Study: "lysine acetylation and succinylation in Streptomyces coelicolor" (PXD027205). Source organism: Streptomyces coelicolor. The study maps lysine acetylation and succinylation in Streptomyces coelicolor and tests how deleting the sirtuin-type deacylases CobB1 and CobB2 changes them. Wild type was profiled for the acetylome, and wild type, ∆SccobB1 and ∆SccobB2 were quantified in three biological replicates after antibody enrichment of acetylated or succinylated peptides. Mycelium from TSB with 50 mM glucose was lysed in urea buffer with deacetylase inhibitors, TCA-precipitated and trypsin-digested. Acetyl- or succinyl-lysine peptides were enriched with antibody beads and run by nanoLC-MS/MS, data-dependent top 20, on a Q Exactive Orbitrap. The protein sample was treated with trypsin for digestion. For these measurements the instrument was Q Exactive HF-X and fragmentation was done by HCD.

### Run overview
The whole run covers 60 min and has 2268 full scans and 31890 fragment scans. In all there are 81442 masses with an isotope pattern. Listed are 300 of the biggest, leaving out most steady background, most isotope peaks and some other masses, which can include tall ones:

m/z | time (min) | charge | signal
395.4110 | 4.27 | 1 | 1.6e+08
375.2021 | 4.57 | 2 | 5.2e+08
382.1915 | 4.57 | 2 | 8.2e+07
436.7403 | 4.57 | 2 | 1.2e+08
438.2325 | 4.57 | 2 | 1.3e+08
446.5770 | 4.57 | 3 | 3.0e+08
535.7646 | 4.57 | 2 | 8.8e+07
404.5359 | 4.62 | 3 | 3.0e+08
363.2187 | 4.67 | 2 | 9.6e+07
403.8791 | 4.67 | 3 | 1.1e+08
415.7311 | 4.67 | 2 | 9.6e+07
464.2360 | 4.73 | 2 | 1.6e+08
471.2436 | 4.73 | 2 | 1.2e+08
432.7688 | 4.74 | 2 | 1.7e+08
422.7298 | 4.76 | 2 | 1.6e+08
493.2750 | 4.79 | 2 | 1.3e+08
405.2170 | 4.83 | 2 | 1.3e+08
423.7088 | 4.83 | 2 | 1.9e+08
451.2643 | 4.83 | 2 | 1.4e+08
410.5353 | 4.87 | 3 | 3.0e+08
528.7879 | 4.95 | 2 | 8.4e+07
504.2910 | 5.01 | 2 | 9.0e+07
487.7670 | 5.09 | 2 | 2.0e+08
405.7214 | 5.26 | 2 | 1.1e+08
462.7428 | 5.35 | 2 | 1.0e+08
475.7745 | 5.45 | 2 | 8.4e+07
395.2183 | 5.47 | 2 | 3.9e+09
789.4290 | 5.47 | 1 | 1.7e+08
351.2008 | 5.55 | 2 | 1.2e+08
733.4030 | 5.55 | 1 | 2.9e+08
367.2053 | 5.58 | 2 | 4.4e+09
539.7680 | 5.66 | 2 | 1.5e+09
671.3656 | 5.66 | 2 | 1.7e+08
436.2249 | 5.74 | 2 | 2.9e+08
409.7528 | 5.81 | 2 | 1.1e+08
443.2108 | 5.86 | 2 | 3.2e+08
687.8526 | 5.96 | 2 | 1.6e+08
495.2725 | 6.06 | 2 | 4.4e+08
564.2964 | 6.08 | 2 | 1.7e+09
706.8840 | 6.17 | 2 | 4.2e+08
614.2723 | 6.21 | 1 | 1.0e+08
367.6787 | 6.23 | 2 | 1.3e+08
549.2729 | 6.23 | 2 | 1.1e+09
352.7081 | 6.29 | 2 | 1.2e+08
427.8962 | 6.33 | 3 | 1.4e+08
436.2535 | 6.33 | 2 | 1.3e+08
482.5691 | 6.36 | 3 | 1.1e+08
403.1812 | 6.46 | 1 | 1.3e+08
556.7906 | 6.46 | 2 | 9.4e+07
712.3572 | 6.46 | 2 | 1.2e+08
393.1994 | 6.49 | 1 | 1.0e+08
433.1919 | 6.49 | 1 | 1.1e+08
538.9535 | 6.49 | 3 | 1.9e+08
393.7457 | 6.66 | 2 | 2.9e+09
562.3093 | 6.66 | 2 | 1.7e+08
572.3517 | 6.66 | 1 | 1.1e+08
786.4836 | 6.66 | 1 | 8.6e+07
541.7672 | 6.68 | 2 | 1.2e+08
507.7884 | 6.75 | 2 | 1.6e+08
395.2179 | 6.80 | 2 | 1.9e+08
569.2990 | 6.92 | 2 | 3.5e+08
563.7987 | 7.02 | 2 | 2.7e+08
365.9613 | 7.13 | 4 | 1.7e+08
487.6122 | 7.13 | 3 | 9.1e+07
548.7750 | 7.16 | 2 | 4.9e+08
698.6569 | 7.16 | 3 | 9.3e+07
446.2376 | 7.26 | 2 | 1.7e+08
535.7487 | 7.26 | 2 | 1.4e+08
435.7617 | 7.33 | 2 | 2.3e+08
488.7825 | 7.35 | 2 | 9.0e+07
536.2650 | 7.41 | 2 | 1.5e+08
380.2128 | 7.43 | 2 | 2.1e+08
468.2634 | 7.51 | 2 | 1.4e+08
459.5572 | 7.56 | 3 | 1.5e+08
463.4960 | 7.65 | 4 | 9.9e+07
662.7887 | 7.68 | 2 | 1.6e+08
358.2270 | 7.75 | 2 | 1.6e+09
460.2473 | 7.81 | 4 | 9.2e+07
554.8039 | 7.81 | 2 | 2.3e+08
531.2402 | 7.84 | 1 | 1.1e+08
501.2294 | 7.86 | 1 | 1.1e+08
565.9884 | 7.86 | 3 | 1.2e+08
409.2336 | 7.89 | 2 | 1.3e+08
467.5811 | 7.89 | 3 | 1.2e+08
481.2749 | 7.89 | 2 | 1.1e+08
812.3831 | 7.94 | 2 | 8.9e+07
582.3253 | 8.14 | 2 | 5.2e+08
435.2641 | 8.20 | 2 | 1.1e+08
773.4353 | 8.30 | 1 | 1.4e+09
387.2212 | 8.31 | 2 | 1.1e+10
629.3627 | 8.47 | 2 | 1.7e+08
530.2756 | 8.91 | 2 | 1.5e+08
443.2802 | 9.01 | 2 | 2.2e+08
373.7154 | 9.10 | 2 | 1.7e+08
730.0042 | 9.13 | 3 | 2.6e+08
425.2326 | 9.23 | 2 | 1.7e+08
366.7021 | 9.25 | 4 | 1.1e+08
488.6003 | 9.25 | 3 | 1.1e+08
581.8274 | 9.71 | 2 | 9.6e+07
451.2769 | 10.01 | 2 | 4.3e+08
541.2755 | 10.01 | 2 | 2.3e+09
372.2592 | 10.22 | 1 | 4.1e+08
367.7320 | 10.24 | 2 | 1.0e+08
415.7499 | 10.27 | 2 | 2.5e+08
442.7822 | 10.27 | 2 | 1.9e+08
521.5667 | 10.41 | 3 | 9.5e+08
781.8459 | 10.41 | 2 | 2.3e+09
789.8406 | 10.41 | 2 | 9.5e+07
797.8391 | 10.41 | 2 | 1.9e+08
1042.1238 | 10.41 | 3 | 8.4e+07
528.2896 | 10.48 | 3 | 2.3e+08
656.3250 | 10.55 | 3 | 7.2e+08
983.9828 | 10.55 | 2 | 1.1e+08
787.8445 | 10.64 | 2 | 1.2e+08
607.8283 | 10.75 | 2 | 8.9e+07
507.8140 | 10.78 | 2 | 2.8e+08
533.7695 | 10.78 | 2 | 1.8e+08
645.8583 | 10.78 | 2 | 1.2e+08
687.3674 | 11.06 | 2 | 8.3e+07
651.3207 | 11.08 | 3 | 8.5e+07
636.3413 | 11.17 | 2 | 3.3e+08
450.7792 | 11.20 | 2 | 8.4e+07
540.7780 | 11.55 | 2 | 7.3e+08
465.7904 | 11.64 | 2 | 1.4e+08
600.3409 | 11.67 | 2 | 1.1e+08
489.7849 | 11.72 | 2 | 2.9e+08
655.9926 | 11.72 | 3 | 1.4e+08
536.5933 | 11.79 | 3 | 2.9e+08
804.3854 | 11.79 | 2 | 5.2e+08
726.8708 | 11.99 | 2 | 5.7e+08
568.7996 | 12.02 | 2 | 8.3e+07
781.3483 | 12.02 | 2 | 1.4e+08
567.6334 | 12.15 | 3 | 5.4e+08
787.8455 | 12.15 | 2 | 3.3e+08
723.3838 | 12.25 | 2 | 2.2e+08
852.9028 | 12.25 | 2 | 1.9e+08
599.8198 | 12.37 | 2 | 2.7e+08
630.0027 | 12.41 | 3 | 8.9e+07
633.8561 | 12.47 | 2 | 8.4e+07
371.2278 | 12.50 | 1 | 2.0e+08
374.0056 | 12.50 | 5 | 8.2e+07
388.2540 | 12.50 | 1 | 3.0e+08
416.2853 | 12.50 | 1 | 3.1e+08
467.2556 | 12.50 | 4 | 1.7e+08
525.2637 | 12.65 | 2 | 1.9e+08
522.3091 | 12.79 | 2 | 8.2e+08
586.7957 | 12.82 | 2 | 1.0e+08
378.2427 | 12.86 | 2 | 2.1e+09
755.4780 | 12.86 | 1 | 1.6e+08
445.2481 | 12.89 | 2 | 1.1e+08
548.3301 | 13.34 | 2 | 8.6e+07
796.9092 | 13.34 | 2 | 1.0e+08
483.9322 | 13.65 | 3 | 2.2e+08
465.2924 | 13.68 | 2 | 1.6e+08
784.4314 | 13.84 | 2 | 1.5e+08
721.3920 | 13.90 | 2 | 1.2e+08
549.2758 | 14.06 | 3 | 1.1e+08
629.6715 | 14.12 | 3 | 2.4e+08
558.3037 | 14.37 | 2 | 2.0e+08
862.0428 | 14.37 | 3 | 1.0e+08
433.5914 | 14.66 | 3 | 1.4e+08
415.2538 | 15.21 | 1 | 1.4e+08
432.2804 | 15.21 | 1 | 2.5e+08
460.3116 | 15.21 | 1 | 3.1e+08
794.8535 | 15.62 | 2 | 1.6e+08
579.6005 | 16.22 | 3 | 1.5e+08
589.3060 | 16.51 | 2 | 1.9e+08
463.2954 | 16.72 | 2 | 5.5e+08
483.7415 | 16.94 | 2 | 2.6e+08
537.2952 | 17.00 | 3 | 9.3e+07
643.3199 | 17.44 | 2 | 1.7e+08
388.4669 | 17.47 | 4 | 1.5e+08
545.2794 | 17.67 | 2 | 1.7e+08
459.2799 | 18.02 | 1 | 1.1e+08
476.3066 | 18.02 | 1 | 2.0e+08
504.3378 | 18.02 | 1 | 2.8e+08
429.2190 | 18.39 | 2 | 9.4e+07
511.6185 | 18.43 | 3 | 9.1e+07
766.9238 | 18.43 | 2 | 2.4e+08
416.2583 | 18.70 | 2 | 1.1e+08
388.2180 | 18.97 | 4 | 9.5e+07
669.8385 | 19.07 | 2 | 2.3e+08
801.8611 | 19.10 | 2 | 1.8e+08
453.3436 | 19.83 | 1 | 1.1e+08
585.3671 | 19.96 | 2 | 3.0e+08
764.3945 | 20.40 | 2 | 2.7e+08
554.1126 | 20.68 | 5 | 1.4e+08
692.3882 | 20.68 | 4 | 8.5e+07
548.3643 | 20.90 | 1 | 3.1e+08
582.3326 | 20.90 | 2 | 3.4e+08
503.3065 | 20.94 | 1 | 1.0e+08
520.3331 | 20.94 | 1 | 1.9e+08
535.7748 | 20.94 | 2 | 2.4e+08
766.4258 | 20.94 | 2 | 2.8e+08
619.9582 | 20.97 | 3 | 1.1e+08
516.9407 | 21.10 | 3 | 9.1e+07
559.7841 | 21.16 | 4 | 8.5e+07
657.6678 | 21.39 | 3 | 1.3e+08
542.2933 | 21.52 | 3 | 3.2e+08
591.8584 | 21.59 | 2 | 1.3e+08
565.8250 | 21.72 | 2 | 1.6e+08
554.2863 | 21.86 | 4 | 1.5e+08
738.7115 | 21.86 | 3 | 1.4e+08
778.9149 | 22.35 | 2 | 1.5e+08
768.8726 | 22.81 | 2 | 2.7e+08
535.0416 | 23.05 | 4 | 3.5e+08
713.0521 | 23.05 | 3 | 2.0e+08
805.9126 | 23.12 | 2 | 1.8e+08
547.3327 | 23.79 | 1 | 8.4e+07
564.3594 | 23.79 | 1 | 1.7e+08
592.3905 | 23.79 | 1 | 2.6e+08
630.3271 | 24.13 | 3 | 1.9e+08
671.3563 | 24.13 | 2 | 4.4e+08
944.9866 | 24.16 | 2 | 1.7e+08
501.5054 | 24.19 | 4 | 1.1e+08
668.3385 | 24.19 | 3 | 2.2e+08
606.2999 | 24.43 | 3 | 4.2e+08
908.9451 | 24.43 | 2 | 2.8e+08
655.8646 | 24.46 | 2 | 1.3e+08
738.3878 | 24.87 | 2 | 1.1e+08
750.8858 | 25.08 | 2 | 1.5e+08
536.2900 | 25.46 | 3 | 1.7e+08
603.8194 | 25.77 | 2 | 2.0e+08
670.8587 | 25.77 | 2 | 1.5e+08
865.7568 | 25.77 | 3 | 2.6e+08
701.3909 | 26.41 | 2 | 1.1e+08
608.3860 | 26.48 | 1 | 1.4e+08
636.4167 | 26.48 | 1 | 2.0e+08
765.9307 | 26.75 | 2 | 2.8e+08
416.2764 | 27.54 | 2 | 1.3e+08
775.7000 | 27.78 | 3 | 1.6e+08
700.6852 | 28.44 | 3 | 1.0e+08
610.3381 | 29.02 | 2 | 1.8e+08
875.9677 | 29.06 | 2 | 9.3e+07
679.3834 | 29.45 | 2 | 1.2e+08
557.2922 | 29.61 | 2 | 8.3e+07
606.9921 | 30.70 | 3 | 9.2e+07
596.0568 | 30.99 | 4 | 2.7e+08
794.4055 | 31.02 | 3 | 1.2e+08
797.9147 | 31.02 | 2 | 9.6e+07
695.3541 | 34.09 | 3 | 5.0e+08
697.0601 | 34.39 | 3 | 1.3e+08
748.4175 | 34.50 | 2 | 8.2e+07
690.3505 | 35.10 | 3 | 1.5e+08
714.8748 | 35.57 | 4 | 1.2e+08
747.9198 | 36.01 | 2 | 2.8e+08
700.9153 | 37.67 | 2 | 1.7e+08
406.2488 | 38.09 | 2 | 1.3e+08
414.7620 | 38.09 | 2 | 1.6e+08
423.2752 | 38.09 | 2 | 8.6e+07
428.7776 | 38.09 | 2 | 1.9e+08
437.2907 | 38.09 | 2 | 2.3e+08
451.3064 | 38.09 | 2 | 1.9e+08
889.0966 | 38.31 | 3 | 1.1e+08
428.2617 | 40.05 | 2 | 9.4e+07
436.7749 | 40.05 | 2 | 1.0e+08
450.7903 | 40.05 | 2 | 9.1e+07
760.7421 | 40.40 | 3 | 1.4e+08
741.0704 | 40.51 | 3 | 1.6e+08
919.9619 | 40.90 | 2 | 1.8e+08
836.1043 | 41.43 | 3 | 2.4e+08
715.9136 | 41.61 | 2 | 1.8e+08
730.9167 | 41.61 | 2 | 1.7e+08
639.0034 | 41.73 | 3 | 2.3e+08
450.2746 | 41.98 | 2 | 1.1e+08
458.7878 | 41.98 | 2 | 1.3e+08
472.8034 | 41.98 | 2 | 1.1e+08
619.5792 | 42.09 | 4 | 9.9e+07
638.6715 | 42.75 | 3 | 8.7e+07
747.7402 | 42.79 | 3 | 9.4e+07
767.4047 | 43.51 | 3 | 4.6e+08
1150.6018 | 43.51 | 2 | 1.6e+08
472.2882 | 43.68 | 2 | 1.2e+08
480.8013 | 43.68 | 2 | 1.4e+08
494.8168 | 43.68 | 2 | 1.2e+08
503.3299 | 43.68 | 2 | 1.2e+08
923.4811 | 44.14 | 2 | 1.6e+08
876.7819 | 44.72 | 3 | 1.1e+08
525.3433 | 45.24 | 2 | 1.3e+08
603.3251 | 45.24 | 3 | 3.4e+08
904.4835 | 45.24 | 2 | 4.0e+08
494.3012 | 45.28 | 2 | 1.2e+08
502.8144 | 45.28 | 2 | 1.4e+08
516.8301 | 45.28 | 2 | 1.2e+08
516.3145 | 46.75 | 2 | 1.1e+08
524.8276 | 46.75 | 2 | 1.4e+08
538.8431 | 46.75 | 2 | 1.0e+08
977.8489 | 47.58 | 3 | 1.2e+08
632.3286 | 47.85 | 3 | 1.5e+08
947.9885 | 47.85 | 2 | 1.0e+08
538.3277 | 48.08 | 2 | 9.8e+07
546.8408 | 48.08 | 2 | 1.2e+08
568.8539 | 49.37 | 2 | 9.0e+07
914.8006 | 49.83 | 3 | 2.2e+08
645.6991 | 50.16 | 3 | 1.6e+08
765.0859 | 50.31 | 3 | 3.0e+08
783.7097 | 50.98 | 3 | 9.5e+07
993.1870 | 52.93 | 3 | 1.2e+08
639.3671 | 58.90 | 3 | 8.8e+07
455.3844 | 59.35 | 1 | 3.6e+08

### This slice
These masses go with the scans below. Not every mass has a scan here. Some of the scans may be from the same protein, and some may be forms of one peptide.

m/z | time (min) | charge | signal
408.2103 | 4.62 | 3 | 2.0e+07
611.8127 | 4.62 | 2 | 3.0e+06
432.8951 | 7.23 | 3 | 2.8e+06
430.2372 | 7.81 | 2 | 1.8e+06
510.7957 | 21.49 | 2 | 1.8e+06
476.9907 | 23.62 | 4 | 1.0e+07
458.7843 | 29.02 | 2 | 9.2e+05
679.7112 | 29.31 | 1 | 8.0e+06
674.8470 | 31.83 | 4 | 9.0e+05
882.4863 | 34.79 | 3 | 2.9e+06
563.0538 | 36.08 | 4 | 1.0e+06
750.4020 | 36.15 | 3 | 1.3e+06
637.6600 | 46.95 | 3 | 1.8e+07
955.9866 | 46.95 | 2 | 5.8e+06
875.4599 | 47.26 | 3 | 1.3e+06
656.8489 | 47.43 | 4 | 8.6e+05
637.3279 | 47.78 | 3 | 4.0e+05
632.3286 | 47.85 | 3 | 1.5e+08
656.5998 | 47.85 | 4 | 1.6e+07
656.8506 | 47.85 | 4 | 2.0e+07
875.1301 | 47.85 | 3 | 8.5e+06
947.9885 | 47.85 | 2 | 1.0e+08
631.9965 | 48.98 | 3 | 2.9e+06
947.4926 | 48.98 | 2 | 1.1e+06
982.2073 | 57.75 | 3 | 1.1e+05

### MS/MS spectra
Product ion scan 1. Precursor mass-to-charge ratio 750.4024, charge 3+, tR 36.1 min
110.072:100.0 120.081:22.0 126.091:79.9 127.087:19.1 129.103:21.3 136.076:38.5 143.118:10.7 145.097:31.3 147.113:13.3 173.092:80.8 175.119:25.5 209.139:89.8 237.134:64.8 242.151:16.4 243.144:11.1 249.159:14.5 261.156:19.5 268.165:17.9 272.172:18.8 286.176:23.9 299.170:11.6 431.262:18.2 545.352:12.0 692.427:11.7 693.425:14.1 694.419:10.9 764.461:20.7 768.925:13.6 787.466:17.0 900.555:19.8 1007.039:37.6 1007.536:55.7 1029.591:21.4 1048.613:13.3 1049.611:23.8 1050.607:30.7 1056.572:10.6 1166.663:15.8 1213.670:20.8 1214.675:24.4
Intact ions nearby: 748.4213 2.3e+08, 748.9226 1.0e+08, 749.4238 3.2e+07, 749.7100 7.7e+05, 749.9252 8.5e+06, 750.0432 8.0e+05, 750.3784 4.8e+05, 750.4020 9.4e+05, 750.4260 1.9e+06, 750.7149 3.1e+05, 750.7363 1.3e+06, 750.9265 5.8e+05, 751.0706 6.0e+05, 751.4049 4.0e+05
Sequence: HVFDTIK[Acetyl]AEHELTVAEVLR (prob. 0.90)
Peak annotations:
175.119  y1
787.466  y7
900.555  y8
1029.591  y9
1166.663  y10
768.925  y13++
1007.039  y17++
1056.572  y18++
237.134  b2
209.139  a2
110.072  H immonium
120.081  F immonium
126.091  K(ac)-NH3 immonium
143.118  K(ac) immonium
1007.536  y17++ iso1

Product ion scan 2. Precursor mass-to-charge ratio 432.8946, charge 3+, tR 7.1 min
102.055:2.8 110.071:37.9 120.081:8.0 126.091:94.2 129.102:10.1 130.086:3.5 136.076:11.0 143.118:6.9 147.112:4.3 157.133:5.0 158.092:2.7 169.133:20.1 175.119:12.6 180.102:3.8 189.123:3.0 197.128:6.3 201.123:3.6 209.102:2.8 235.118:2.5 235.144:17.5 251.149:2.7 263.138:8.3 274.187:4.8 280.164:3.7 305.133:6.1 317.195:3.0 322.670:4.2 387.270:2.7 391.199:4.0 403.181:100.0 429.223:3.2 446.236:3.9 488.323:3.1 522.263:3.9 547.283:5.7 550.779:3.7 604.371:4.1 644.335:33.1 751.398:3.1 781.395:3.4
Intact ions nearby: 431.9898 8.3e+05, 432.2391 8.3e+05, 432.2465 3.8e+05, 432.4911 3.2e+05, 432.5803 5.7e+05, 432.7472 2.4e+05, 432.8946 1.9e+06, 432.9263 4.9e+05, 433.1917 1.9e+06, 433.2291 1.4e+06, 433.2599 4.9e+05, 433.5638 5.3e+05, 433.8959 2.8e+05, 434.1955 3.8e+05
Sequence: PVFTAHPTEAAR (prob. 0.99)
Peak annotations:
175.119  y1
317.195  y3
446.236  y4
547.283  y5
644.335  y6
322.670  y6++
781.395  y7
391.199  y7++
550.779  y10++
197.128  b2
158.092  y1-NH3
169.133  a2
102.055  E immonium
110.071  H immonium
120.081  F immonium

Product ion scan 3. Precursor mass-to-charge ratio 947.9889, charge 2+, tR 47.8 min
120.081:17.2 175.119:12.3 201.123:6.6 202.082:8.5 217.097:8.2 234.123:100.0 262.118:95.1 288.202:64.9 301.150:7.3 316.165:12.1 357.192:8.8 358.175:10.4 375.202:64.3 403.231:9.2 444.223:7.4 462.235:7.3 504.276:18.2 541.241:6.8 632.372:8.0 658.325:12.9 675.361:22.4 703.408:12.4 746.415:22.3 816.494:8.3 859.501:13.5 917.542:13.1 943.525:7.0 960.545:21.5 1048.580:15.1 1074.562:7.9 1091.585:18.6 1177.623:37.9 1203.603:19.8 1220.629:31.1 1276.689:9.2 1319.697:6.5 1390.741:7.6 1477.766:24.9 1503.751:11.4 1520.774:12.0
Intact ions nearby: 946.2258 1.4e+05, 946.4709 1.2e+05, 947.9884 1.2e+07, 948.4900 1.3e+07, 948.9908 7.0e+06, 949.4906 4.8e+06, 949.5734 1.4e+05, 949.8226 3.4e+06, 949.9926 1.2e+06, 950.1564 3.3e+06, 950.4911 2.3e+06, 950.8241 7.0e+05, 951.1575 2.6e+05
Sequence: NFISNVEMTLAK[Carbamyl]TDLR (prob. 0.35)
Peak annotations:
175.119  y1
288.202  y2
403.231  y3
504.276  y4
746.415  y6
859.501  y7
960.545  y8
1091.585  y9
1220.629  y10
1319.697  y11
1520.774  y13
262.118  b2
375.202  b3
462.235  b4
943.525  y8-NH3
1074.562  y9-NH3
1203.603  y10-NH3
1503.751  y13-NH3
357.192  b3-H2O
358.175  b3-NH3
444.223  b4-H2O
234.123  a2
201.123  internal IS
202.082  internal SN
301.150  internal SNV
120.081  F immonium

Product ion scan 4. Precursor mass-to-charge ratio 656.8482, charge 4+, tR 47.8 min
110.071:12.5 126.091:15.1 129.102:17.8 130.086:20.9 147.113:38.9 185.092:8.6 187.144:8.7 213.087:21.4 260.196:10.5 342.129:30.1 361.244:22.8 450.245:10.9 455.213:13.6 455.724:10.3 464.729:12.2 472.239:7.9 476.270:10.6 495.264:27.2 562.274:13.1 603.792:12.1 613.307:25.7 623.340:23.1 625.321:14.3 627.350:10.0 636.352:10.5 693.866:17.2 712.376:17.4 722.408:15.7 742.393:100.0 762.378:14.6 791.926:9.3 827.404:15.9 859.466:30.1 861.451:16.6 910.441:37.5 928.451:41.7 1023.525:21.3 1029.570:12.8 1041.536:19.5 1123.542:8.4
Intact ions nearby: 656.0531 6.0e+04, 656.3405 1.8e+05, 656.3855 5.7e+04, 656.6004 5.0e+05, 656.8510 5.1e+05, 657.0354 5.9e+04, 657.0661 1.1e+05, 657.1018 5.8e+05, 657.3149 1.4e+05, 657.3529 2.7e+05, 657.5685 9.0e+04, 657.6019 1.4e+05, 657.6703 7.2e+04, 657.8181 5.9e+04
Sequence: IAQHYVDTLVPDELK[Acetyl]HVFDTIK via the M+1 peak (prob. 0.99)
Peak annotations:
147.113  y1
260.196  y2
361.244  y3
476.270  y4
623.340  y5
722.408  y6
859.466  y7
1029.570  y8
636.352  y10++
693.866  y11++
742.393  y12++
495.264  y12+++
791.926  y13++
450.245  b4
613.307  b5
712.376  b6
827.404  b7
928.451  b8
464.729  b8++
1041.536  b9
129.102  y1-H2O
130.086  y1-NH3
627.350  y10-H2O++
910.441  b8-H2O
455.724  b8-H2O++
1023.525  b9-H2O
185.092  internal PD-CO
213.087  internal PD
342.129  internal PDE
455.213  internal PDEL
625.321  internal PDELK[Acetyl]
762.378  internal PDELK[Acetyl]H
110.071  H immonium
126.091  K(ac)-NH3 immonium

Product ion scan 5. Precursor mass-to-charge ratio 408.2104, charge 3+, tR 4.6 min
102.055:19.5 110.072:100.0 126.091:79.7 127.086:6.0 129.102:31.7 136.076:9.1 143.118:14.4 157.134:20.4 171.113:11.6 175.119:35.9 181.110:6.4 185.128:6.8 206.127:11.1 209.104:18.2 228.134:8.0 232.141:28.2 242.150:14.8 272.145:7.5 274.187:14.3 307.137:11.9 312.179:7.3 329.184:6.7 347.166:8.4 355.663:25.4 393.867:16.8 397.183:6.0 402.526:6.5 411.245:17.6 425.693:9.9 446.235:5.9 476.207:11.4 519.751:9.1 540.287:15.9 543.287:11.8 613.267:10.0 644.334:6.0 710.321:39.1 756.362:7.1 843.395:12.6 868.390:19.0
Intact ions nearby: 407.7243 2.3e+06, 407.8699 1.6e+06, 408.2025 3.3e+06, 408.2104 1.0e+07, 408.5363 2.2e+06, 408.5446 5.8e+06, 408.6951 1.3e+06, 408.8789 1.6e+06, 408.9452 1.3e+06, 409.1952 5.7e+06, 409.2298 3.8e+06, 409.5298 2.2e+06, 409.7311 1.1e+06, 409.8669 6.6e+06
Sequence: LAK[Acetyl]GTPHEDGR (prob. 0.99)
Peak annotations:
175.119  y1
232.141  y2
347.166  y3
476.207  y4
613.267  y5
307.137  y5++
710.321  y6
355.663  y6++
868.390  y8
519.751  y9++
185.128  b2
397.183  y7-H2O++
425.693  y8-H2O++
157.134  a2
228.134  internal K[Acetyl]G
242.150  internal AK[Acetyl]
329.184  internal K[Acetyl]GT
102.055  E immonium
110.072  H immonium
126.091  K(ac)-NH3 immonium
143.118  K(ac) immonium

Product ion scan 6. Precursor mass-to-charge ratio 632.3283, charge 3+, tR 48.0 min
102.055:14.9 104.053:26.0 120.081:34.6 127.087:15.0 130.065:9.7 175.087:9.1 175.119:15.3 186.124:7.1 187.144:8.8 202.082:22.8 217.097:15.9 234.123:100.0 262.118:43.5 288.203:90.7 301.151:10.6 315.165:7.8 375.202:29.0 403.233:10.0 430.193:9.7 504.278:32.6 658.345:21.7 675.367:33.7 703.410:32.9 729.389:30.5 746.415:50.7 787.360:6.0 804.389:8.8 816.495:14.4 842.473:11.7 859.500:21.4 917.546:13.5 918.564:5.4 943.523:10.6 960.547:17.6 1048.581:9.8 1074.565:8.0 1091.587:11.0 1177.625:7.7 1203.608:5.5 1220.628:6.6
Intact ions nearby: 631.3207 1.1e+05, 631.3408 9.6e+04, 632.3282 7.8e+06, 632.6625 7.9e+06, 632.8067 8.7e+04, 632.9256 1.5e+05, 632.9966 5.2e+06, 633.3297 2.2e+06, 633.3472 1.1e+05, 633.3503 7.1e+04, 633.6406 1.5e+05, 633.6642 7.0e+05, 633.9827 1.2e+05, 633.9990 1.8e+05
Sequence: NFISNVEMTLAK[Carbamyl]TDLR (prob. 0.90)
Peak annotations:
175.119  y1
288.203  y2
403.233  y3
504.278  y4
746.415  y6
859.500  y7
960.547  y8
1091.587  y9
1220.628  y10
262.118  b2
375.202  b3
804.389  b7
658.345  y5-NH3
729.389  y6-NH3
842.473  y7-NH3
943.523  y8-NH3
1074.565  y9-NH3
1203.608  y10-NH3
787.360  b7-NH3
234.123  a2
202.082  internal SN
301.151  internal SNV
315.165  internal ISN
430.193  internal SNVE
102.055  E immonium
104.053  M immonium
120.081  F immonium

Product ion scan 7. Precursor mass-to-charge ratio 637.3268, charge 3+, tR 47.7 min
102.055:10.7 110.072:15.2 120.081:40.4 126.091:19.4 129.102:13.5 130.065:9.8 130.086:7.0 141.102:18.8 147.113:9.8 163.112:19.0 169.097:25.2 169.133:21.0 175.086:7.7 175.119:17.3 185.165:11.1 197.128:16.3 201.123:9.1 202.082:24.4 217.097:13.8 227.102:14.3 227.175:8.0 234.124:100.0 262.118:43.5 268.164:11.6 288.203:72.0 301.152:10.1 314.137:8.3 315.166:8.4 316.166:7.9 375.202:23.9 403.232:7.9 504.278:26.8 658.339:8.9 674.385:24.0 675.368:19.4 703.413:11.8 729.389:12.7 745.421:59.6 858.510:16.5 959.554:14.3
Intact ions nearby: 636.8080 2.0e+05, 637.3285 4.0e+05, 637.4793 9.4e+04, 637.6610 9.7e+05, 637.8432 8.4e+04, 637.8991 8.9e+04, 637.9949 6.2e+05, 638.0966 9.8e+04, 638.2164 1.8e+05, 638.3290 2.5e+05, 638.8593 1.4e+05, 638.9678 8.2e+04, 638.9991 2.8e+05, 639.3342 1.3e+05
Relative to scan 6, the neutral mass is about 15.00 Da heavier. Shared peaks include scan 6's b2, b3, y1, y2, y3 and y4.
Sequence: NFISNVEM[Oxidation]TLAK[Acetyl]TDLR (prob. 0.99)
Peak annotations:
175.119  y1
288.203  y2
403.232  y3
504.278  y4
674.385  y5
745.421  y6
858.510  y7
959.554  y8
262.118  b2
375.202  b3
234.124  a2
201.123  internal IS
202.082  internal SN
301.152  internal SNV
315.166  internal ISN
102.055  E immonium
120.081  F immonium
126.091  K(ac)-NH3 immonium

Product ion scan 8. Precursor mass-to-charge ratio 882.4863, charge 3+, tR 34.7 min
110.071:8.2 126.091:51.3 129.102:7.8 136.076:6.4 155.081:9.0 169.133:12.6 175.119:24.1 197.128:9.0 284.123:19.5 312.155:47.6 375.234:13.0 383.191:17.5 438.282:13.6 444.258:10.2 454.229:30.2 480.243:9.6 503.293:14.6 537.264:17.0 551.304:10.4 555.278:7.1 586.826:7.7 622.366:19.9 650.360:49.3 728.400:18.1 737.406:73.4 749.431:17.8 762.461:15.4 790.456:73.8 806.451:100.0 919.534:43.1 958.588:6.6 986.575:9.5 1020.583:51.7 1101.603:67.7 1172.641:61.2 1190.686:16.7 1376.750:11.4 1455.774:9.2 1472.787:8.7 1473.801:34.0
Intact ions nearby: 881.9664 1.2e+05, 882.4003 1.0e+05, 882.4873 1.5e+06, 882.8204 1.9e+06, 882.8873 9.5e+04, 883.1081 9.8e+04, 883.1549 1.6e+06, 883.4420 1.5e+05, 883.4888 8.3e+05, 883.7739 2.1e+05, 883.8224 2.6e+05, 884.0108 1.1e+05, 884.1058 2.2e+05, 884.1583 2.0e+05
Sequence: RPLAPSPAPVDAPGEK[Acetyl]TLGVFQTVR (prob. 0.99)
Peak annotations:
175.119  y1
375.234  y3
503.293  y4
650.360  y5
749.431  y6
806.451  y7
919.534  y8
1020.583  y9
1190.686  y10
1376.750  y12
1473.801  y13
737.406  y13++
438.282  b4
622.366  b6
790.456  b8
444.258  b9++
986.575  b10
1101.603  b11
551.304  b11++
1172.641  b12
586.826  b12++
728.400  y13-H2O++
762.461  a8
958.588  a10
155.081  internal PG
169.133  internal PV-CO
197.128  internal PV
284.123  internal DAP
312.155  internal PVD
383.191  internal APVD
454.229  internal PGEK[Acetyl]
480.243  internal PAPVD
537.264  internal PVDAPG
555.278  internal PGEK[Acetyl]T
126.091  K(ac)-NH3 immonium

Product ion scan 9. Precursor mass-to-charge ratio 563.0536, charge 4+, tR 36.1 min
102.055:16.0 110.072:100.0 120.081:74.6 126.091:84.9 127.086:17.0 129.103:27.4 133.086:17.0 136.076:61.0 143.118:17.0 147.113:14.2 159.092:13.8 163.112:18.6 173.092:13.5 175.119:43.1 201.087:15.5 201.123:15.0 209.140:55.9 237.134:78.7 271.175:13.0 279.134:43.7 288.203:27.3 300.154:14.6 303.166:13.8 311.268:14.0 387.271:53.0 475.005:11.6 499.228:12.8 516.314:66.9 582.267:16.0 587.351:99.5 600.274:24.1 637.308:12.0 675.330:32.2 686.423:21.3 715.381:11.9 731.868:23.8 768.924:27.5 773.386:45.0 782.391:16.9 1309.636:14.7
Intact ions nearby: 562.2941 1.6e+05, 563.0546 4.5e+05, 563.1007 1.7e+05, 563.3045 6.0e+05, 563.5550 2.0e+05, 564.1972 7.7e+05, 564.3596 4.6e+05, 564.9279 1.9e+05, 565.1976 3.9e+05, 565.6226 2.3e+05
Same neutral mass as scan 1, at another charge and at about the same time. Shared peaks include scan 1's b2, y1 and y13++.
Sequence: HVFDTIK[Acetyl]AEHELTVAEVLR (prob. 0.99)
Peak annotations:
175.119  y1
288.203  y2
387.271  y3
516.314  y4
587.351  y5
686.423  y6
768.924  y13++
237.134  b2
499.228  b4
600.274  b5
675.330  b11++
731.868  b12++
782.391  b13++
271.175  y2-NH3
582.267  b5-H2O
773.386  b13-H2O++
209.140  a2
173.092  internal AE-CO
201.087  internal AE
201.123  internal TV
300.154  internal VAE
102.055  E immonium
110.072  H immonium
120.081  F immonium
126.091  K(ac)-NH3 immonium
143.118  K(ac) immonium

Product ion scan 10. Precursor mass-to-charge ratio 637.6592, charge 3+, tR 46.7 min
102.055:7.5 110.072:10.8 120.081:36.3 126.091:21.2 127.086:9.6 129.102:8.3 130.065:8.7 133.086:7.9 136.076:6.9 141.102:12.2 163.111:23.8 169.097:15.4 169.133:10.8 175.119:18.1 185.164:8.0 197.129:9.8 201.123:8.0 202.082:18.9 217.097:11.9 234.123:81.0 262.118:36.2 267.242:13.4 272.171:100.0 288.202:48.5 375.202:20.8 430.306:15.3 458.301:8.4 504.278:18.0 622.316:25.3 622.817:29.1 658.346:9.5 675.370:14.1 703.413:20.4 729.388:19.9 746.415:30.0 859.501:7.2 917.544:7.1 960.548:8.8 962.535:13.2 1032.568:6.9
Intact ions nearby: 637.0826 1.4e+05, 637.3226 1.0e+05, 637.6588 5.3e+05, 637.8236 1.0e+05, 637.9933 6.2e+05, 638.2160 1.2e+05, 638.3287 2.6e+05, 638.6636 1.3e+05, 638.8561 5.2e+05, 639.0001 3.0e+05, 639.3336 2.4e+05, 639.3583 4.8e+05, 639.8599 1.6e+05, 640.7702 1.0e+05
Compared with scan 6, the neutral mass is about 15.99 Da heavier. The peaks in common include scan 6's b2, b3, y1, y2, y4, y6, y7 and y8.
Sequence: NFISNVEM[Oxidation]TLAK[Carbamyl]TDLR (prob. 0.90)
Peak annotations:
175.119  y1
288.202  y2
504.278  y4
675.370  y5
746.415  y6
859.501  y7
960.548  y8
262.118  b2
375.202  b3
658.346  y5-NH3
729.388  y6-NH3
234.123  a2
201.123  internal IS
202.082  internal SN
102.055  E immonium
120.081  F immonium

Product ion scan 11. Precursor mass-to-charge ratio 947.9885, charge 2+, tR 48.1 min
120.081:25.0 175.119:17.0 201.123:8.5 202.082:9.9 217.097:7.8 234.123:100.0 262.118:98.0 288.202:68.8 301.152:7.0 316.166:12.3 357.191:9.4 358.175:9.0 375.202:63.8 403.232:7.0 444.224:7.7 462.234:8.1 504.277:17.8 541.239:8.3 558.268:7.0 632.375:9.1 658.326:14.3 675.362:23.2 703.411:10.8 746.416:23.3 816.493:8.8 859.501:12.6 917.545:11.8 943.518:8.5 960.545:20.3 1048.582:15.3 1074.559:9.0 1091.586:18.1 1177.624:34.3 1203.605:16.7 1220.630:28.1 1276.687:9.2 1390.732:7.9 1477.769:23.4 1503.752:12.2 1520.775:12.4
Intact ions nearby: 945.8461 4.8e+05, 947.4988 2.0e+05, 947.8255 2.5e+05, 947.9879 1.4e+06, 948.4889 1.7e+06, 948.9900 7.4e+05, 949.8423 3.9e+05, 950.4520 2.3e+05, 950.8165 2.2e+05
Same neutral mass and time as scan 6, whose y2, y3, y4, y6, y7, y8, y9 and y10 recur. So this is probably the same peptide, though this scan can't settle it alone.
Sequence: none found

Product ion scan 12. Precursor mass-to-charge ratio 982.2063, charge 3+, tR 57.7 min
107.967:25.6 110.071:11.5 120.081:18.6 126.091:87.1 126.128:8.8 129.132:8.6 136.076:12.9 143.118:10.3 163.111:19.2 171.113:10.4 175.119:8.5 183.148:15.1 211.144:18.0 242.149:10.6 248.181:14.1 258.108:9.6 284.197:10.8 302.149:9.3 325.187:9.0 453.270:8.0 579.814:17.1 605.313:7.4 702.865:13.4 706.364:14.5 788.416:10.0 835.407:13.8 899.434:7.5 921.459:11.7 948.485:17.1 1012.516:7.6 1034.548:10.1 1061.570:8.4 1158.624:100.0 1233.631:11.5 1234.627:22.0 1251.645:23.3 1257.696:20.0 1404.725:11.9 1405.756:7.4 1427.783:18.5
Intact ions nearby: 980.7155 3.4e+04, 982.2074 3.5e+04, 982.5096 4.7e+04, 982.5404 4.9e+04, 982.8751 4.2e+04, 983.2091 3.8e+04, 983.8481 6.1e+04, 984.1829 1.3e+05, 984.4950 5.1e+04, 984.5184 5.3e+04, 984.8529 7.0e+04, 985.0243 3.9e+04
Sequence: EAGLIDLHAGWAK[Acetyl]IGIVPLLETTDELK (prob. 0.90)
Peak annotations:
605.313  y5
706.364  y6
835.407  y7
948.485  y8
1061.570  y9
1158.624  y10
579.814  y10++
1257.696  y11
1427.783  y13
258.108  b3
1234.627  b12
1404.725  b13
702.865  b13++
171.113  internal GL
183.148  internal PL-CO
211.144  internal PL
242.149  internal AK[Acetyl]
284.197  internal K[Acetyl]I
453.270  internal PLLE
110.071  H immonium
126.091  K(ac)-NH3 immonium
143.118  K(ac) immonium

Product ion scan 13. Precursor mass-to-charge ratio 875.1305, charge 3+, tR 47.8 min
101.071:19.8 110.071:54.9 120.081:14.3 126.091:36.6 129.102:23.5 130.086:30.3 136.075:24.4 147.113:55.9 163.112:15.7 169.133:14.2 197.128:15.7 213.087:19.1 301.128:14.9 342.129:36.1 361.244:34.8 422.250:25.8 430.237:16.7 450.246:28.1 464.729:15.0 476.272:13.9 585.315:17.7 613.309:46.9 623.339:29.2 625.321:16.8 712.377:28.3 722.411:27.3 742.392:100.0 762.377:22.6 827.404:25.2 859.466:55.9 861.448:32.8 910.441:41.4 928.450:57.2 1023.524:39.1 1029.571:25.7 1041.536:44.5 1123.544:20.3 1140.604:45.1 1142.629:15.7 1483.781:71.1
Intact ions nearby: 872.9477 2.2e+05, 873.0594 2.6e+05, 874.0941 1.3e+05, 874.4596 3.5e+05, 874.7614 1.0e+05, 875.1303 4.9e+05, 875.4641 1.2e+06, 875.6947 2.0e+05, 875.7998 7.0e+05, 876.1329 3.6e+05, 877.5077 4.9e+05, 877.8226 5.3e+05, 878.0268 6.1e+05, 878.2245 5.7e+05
Sequence: IAQHYVDTLVPDELK[Acetyl]HVFDTIK (prob. 0.99)
Peak annotations:
147.113  y1
361.244  y3
476.272  y4
623.339  y5
722.411  y6
859.466  y7
430.237  y7++
1029.571  y8
1483.781  y12
742.392  y12++
450.246  b4
613.309  b5
712.377  b6
827.404  b7
928.450  b8
464.729  b8++
1041.536  b9
1140.604  b10
129.102  y1-H2O
130.086  y1-NH3
910.441  b8-H2O
1023.524  b9-H2O
422.250  a4
585.315  a5
169.133  internal VP-CO
197.128  internal VP
213.087  internal PD
301.128  internal HY
342.129  internal PDE
625.321  internal PDELK[Acetyl]
762.377  internal PDELK[Acetyl]H
101.071  Q immonium
110.071  H immonium
120.081  F immonium
126.091  K(ac)-NH3 immonium
136.075  Y immonium

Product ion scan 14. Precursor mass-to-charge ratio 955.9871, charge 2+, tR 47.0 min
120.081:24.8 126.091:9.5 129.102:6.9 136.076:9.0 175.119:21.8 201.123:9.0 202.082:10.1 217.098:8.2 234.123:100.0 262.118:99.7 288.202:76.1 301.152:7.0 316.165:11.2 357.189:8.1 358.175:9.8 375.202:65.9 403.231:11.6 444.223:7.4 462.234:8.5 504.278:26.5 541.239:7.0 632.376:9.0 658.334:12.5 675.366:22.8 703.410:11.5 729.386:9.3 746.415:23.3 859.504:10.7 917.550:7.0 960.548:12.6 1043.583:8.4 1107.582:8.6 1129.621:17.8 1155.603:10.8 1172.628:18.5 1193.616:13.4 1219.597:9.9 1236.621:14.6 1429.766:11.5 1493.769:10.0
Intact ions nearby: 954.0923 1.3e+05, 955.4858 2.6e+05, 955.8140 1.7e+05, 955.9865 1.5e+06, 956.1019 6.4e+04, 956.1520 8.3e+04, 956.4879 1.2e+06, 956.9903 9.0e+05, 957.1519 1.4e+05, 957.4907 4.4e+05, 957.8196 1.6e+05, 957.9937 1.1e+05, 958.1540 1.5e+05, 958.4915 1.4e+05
The same neutral mass as scan 10, in a different charge state and at about the same time. Shared peaks include scan 10's b2, b3, y1, y2, y4, y6, y7 and y8.
Sequence: NFISNVEM[Oxidation]TLAK[Carbamyl]TDLR (prob. 0.85)
Peak annotations:
175.119  y1
288.202  y2
403.231  y3
504.278  y4
746.415  y6
859.504  y7
960.548  y8
1107.582  y9
1236.621  y10
262.118  b2
375.202  b3
462.234  b4
729.386  y6-NH3
1043.583  y9-CH4SO
1172.628  y10-CH4SO
1219.597  y10-NH3
357.189  b3-H2O
358.175  b3-NH3
444.223  b4-H2O
234.123  a2
201.123  internal IS
202.082  internal SN
301.152  internal SNV
120.081  F immonium

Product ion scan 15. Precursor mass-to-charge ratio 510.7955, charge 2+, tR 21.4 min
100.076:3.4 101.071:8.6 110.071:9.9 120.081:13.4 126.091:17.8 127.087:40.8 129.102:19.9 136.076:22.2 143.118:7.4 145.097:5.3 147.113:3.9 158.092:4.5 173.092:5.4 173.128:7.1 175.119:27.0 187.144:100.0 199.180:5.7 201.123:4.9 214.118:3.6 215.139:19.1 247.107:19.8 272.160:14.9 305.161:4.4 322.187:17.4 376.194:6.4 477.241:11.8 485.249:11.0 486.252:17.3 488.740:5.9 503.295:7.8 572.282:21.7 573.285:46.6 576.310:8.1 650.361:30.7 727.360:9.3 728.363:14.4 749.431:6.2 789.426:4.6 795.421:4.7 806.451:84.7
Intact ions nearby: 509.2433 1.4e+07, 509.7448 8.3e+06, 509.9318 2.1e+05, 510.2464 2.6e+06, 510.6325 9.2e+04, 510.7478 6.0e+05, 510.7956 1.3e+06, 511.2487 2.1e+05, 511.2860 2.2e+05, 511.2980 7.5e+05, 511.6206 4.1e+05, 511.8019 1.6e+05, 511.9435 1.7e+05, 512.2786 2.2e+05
Relative to scan 8, the neutral mass is about 1624.86 Da lighter. Recurring here: that scan's y1, y4, y5, y6 and y7.
Sequence: TLGVFQTVR (prob. 0.99)
Peak annotations:
175.119  y1
503.295  y4
650.361  y5
749.431  y6
806.451  y7
215.139  b2
272.160  b3
158.092  y1-NH3
789.426  y7-NH3
187.144  a2
173.128  internal TV-CO
201.123  internal TV
101.071  Q immonium
120.081  F immonium

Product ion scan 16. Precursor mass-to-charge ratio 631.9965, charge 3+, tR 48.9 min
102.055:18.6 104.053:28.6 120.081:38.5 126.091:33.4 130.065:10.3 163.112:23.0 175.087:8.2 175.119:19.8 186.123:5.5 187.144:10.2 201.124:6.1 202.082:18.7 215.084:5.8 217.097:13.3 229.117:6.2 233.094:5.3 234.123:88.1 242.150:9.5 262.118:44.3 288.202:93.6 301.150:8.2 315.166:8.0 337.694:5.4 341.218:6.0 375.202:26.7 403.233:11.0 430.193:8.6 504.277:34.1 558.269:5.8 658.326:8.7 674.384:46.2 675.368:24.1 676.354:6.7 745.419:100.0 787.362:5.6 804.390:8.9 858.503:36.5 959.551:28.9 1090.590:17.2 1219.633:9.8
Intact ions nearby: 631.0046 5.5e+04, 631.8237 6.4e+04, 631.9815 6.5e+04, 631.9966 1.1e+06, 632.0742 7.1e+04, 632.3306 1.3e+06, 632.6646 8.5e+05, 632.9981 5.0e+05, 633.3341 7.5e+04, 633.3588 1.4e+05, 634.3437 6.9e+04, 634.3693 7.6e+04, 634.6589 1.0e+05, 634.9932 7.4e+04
Relative to scan 7, this peptide measures about 15.99 Da lighter. The peaks in common include that scan's y1, y2, y3, y4, y5, y6, y7 and y8.
Sequence: NFISNVEMTLAK[Acetyl]TDLR (prob. 0.99)
Peak annotations:
175.119  y1
288.202  y2
403.233  y3
504.277  y4
674.384  y5
337.694  y5++
745.419  y6
858.503  y7
959.551  y8
1090.590  y9
1219.633  y10
262.118  b2
375.202  b3
804.390  b7
558.269  b5-H2O
787.362  b7-NH3
234.123  a2
201.124  internal IS
202.082  internal SN
215.084  internal MT-H2O
229.117  internal VE
233.094  internal MT
242.150  internal AK[Acetyl]
301.150  internal SNV
315.166  internal ISN
430.193  internal SNVE
102.055  E immonium
104.053  M immonium
120.081  F immonium
126.091  K(ac)-NH3 immonium

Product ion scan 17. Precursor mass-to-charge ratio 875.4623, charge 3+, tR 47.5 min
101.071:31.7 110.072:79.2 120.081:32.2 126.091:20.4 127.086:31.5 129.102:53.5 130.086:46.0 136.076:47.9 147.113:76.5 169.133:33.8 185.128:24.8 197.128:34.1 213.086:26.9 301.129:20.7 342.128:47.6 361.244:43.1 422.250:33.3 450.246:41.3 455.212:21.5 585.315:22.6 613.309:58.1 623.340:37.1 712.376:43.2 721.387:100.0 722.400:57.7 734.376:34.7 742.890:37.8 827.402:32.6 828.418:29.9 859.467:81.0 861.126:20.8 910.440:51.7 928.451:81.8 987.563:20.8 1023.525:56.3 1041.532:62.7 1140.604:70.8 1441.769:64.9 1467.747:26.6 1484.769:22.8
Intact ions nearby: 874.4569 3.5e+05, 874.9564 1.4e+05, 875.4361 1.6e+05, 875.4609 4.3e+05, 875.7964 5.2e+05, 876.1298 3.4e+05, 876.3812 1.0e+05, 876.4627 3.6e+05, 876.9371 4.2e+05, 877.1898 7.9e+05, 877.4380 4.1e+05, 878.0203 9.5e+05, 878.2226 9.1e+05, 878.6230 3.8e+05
Sequence: IAQHYVDTLVPDELK[Carbamyl]HVFDTIK (prob. 0.35)
Peak annotations:
147.113  y1
361.244  y3
623.340  y5
722.400  y6
859.467  y7
1484.769  y12
742.890  y12++
185.128  b2
450.246  b4
613.309  b5
712.376  b6
827.402  b7
928.451  b8
1041.532  b9
1140.604  b10
129.102  y1-H2O
130.086  y1-NH3
1467.747  y12-NH3
734.376  y12-NH3++
910.440  b8-H2O
1023.525  b9-H2O
422.250  a4
585.315  a5
169.133  internal VP-CO
197.128  internal VP
213.086  internal PD
301.129  internal HY
342.128  internal PDE
455.212  internal PDEL
101.071  Q immonium
110.072  H immonium
120.081  F immonium
136.076  Y immonium

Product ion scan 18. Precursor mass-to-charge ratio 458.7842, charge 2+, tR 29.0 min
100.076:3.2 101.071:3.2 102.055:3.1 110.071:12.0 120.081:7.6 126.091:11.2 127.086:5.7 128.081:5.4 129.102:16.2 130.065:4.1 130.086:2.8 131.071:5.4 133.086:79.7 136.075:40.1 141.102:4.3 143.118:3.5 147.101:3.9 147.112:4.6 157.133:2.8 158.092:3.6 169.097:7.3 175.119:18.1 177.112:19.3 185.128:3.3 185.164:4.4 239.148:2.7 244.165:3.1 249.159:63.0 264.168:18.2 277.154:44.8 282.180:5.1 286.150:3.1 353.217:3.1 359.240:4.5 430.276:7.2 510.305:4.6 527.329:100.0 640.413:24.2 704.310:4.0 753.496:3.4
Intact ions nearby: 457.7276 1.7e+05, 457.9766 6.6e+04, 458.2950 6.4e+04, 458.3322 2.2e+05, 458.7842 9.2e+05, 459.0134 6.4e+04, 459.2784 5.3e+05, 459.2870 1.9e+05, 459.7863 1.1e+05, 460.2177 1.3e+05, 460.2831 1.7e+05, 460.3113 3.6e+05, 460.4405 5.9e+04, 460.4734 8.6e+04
Sequence: YLIPALAR (prob. 0.98)
Peak annotations:
175.119  y1
359.240  y3
430.276  y4
527.329  y5
264.168  y5++
640.413  y6
753.496  y7
277.154  b2
158.092  y1-NH3
510.305  y5-NH3
249.159  a2
141.102  internal PA-CO
157.133  internal AL-CO
169.097  internal PA
185.128  internal AL
282.180  internal IPA
353.217  internal PALA
136.075  Y immonium

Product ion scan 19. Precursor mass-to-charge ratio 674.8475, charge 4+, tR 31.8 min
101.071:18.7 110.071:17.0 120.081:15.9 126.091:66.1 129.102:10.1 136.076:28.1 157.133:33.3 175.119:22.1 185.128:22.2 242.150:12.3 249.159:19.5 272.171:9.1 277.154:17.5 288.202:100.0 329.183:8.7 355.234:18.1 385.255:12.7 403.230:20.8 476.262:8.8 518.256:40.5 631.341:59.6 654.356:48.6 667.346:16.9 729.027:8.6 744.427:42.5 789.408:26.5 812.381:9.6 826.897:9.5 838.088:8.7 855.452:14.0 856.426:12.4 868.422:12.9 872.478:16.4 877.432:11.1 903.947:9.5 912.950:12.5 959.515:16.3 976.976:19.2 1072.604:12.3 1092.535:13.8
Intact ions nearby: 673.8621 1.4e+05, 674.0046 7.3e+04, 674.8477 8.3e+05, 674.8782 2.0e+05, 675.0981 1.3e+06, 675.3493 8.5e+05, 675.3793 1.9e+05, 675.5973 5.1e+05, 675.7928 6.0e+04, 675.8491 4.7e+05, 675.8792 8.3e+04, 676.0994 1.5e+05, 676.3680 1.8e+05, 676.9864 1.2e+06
Against scan 5, this peptide measures about 1473.75 Da heavier. Shared peaks include scan 5's b2 and y1. Moved by the same mass, divided by the ion's charge: that scan's y6++ to 1092.535 (y19++ here).
Sequence: LAK[Acetyl]GTPHEDGRDYLGTAQLIDDLR (prob. 0.99)
Peak annotations:
175.119  y1
288.202  y2
403.230  y3
518.256  y4
631.341  y5
744.427  y6
872.478  y7
1092.535  y19++
838.088  y22+++
185.128  b2
355.234  b3
826.897  b15++
877.432  b16++
912.950  b17++
976.976  b18++
855.452  y7-NH3
868.422  b16-H2O++
903.947  b17-H2O++
157.133  a2
242.150  internal AK[Acetyl]
249.159  internal YL-CO
277.154  internal YL
329.183  internal K[Acetyl]GT
101.071  Q immonium
110.071  H immonium
126.091  K(ac)-NH3 immonium
136.076  Y immonium

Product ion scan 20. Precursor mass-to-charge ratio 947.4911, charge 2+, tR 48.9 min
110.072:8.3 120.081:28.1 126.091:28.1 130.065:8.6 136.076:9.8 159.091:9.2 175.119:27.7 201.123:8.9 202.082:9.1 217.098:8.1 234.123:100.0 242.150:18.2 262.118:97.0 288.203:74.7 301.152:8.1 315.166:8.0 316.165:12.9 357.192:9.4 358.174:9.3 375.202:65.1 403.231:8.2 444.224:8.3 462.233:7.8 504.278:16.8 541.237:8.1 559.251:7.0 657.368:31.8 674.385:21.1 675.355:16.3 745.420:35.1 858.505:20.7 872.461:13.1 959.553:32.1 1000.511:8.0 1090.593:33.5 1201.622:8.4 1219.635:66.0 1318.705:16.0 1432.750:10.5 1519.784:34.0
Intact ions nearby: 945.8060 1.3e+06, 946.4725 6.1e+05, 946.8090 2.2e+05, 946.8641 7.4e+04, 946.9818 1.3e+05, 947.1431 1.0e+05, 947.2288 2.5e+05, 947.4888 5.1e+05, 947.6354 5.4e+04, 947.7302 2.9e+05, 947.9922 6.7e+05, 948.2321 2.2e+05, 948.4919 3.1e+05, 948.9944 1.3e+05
The same neutral mass as scan 16, at another charge and at about the same time. Recurring here: that scan's y3, y4, y5, y6, y7, y8, y9 and y10.
Sequence: NFISNVEMTLAK[Acetyl]TDLR (prob. 0.99)
Peak annotations:
175.119  y1
288.203  y2
403.231  y3
504.278  y4
674.385  y5
745.420  y6
858.505  y7
959.553  y8
1090.593  y9
1219.635  y10
1318.705  y11
1432.750  y12
1519.784  y13
262.118  b2
375.202  b3
462.233  b4
1201.622  y10-H2O
357.192  b3-H2O
358.174  b3-NH3
444.224  b4-H2O
559.251  b5-NH3
234.123  a2
201.123  internal IS
202.082  internal SN
242.150  internal AK[Acetyl]
301.152  internal SNV
315.166  internal ISN
120.081  F immonium
126.091  K(ac)-NH3 immonium

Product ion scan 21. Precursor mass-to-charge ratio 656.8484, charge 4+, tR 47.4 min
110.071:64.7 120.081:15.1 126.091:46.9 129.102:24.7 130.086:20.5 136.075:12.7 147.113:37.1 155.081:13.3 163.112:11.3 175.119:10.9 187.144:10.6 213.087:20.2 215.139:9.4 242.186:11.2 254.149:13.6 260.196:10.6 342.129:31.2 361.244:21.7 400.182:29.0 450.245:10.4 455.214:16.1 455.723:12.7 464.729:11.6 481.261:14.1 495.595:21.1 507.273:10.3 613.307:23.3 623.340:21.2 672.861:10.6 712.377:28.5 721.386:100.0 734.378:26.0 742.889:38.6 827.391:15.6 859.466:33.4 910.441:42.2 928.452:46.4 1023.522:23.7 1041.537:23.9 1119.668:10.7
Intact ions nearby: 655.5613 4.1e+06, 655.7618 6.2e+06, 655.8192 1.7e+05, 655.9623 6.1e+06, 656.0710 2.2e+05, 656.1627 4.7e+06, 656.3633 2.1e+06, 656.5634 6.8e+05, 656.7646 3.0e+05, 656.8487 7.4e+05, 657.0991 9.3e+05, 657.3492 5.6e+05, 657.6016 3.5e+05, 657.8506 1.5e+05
Compared with scan 13, this peptide measures about 0.99 Da heavier. Shared peaks include that scan's b6, b8, b8++, b9, y1, y3, y5 and y7. Moved by the same mass, divided by the ion's charge: that scan's y12++ to 742.889.
Sequence: IAQHYVDTLVPDELK[Carbamyl]HVFDTIK (prob. 0.65)
Peak annotations:
147.113  y1
260.196  y2
361.244  y3
623.340  y5
859.466  y7
742.889  y12++
495.595  y12+++
450.245  b4
613.307  b5
712.377  b6
928.452  b8
464.729  b8++
1041.537  b9
129.102  y1-H2O
130.086  y1-NH3
242.186  y2-H2O
507.273  y8-NH3++
734.378  y12-NH3++
910.441  b8-H2O
455.723  b8-H2O++
1023.522  b9-H2O
187.144  internal TL-CO
213.087  internal PD
215.139  internal TL
342.129  internal PDE
455.214  internal PDEL
110.071  H immonium
120.081  F immonium
136.075  Y immonium

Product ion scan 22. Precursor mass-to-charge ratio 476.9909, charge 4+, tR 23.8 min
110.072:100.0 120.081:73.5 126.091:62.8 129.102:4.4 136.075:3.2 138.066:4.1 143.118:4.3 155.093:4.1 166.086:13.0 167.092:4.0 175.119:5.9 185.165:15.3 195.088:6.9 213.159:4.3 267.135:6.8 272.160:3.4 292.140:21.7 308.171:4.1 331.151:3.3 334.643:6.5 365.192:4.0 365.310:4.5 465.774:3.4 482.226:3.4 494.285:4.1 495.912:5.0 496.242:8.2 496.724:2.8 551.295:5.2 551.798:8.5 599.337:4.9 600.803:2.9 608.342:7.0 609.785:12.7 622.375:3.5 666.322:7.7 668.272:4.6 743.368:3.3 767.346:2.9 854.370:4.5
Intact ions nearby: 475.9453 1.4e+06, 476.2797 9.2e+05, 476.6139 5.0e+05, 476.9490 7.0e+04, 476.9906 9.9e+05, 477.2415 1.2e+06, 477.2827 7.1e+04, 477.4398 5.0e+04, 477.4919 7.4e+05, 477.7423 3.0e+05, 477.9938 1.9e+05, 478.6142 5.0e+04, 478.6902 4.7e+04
Sequence: not identified

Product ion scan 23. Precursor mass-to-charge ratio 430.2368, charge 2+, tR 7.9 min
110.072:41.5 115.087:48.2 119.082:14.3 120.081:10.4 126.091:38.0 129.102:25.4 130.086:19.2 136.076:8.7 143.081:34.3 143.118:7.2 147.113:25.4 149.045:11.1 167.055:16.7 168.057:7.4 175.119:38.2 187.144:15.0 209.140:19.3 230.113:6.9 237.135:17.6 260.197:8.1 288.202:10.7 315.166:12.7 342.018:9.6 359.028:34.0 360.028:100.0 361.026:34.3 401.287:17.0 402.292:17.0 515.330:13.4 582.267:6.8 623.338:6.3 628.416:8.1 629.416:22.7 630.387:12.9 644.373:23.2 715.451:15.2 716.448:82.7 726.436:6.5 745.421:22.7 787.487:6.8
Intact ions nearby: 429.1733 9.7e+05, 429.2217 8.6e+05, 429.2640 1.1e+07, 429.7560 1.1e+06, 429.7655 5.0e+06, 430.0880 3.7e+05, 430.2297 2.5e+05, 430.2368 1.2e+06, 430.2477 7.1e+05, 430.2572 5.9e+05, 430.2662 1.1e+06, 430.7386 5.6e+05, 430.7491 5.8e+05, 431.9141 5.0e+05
Sequence: HVFDTIK (prob. 0.90)
Peak annotations:
147.113  y1
260.197  y2
623.338  y5
237.135  b2
129.102  y1-H2O
130.086  y1-NH3
582.267  b5-H2O
209.140  a2
110.072  H immonium
120.081  F immonium

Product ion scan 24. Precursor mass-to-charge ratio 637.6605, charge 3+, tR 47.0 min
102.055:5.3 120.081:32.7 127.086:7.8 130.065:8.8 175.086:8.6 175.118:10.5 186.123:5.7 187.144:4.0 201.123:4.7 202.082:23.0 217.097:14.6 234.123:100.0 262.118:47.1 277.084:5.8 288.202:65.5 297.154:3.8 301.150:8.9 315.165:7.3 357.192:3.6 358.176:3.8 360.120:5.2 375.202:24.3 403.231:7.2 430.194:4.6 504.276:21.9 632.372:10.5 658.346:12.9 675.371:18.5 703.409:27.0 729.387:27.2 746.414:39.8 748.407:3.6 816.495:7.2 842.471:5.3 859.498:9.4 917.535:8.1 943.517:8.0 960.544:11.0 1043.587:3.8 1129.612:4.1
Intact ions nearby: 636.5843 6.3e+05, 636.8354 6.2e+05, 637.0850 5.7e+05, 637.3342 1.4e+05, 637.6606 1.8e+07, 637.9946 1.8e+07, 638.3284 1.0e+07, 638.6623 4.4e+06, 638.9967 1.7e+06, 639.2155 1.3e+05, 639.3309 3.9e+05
Same neutral mass as scan 14, at another charge and at about the same time. Recurring here: that scan's b3, y1, y2, y3, y4, y6, y7 and y8.
Sequence: NFISNVEM[Oxidation]TLAK[Carbamyl]TDLR (prob. 0.90)
Peak annotations:
175.118  y1
288.202  y2
403.231  y3
504.276  y4
675.371  y5
746.414  y6
859.498  y7
960.544  y8
262.118  b2
375.202  b3
658.346  y5-NH3
729.387  y6-NH3
842.471  y7-NH3
943.517  y8-NH3
1043.587  y9-CH4SO
357.192  b3-H2O
358.176  b3-NH3
234.123  a2
201.123  internal IS
202.082  internal SN
277.084  internal EM[Oxidation]
297.154  internal ISN-H2O
301.150  internal SNV
315.165  internal ISN
430.194  internal SNVE
102.055  E immonium
120.081  F immonium

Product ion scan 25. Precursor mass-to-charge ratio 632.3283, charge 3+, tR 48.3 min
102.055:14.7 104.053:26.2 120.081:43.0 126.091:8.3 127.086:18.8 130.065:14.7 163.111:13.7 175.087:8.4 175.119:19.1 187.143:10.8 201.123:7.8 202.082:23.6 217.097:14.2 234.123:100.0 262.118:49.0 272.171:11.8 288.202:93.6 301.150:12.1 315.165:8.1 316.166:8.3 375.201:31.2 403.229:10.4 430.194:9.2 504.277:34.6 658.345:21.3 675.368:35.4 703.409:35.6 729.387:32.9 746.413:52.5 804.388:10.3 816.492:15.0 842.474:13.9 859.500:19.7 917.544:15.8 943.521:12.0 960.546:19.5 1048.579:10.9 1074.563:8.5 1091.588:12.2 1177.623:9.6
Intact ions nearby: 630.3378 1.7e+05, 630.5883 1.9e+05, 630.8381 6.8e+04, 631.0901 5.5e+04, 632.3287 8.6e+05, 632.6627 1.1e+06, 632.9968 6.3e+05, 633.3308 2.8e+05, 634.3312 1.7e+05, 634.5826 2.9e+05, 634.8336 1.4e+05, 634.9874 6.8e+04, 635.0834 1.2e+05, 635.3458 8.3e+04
The same precursor as scan 6 and at about the same time. The peaks in common include scan 6's y1, y2, y3, y4, y6, y7, y8 and y9.
Sequence: NFISNVEMTLAK[Carbamyl]TDLR (prob. 0.90)
Peak annotations:
175.119  y1
288.202  y2
403.229  y3
504.277  y4
746.413  y6
859.500  y7
960.546  y8
1091.588  y9
262.118  b2
375.201  b3
804.388  b7
658.345  y5-NH3
729.387  y6-NH3
842.474  y7-NH3
943.521  y8-NH3
1074.563  y9-NH3
234.123  a2
201.123  internal IS
202.082  internal SN
301.150  internal SNV
315.165  internal ISN
430.194  internal SNVE
102.055  E immonium
104.053  M immonium
120.081  F immonium

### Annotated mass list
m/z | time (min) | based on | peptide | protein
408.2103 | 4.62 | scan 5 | LAK[Acetyl]GTPHEDGR | ppc
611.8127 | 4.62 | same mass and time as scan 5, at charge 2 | LAK[Acetyl]GTPHEDGR | ppc
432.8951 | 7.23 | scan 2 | PVFTAHPTEAAR | ppc
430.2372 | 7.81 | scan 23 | HVFDTIK | ppc
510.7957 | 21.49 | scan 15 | TLGVFQTVR | ppc
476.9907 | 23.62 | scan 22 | not assigned | -
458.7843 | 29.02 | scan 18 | YLIPALAR | ppc
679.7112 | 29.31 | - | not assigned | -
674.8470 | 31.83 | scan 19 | LAK[Acetyl]GTPHEDGRDYLGTAQLIDDLR | ppc
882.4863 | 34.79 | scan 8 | RPLAPSPAPVDAPGEK[Acetyl]TLGVFQTVR | ppc
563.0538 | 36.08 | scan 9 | HVFDTIK[Acetyl]AEHELTVAEVLR | ppc
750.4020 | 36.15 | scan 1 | HVFDTIK[Acetyl]AEHELTVAEVLR | ppc
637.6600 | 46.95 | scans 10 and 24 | NFISNVEM[Oxidation]TLAK[Carbamyl]TDLR | ppc
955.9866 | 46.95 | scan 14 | NFISNVEM[Oxidation]TLAK[Carbamyl]TDLR | ppc
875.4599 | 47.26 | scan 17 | IAQHYVDTLVPDELK[Carbamyl]HVFDTIK (only a guess) | ppc, if the peptide is right
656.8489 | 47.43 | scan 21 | IAQHYVDTLVPDELK[Carbamyl]HVFDTIK (uncertain) | ppc, if the peptide is right
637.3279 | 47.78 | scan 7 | NFISNVEM[Oxidation]TLAK[Acetyl]TDLR | ppc
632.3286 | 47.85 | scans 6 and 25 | NFISNVEMTLAK[Carbamyl]TDLR | ppc
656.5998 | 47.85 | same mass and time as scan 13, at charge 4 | IAQHYVDTLVPDELK[Acetyl]HVFDTIK | ppc
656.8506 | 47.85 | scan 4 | IAQHYVDTLVPDELK[Acetyl]HVFDTIK via the M+1 peak | ppc
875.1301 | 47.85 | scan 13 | IAQHYVDTLVPDELK[Acetyl]HVFDTIK | ppc
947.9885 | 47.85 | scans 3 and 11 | NFISNVEMTLAK[Carbamyl]TDLR (only a guess) | ppc, if the peptide is right
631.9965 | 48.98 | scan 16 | NFISNVEMTLAK[Acetyl]TDLR | ppc
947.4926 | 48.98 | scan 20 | NFISNVEMTLAK[Acetyl]TDLR | ppc
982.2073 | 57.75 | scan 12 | EAGLIDLHAGWAK[Acetyl]IGIVPLLETTDELK | ppc

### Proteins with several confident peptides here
- Scans 1, 2, 4, 5, 6, 7, 8, 9, 10, 12, 13, 14, 15, 16, 18, 19, 20, 23, 24 and 25: 11 peptides of Phosphoenolpyruvate carboxylase (ppc, Q9RNU9). These scans cover residues 132-143, 342-365, 448-472, 506-532, 644-651 and 790-839 of its 911 residues. Scans 3, 17 and 21 may belong here too.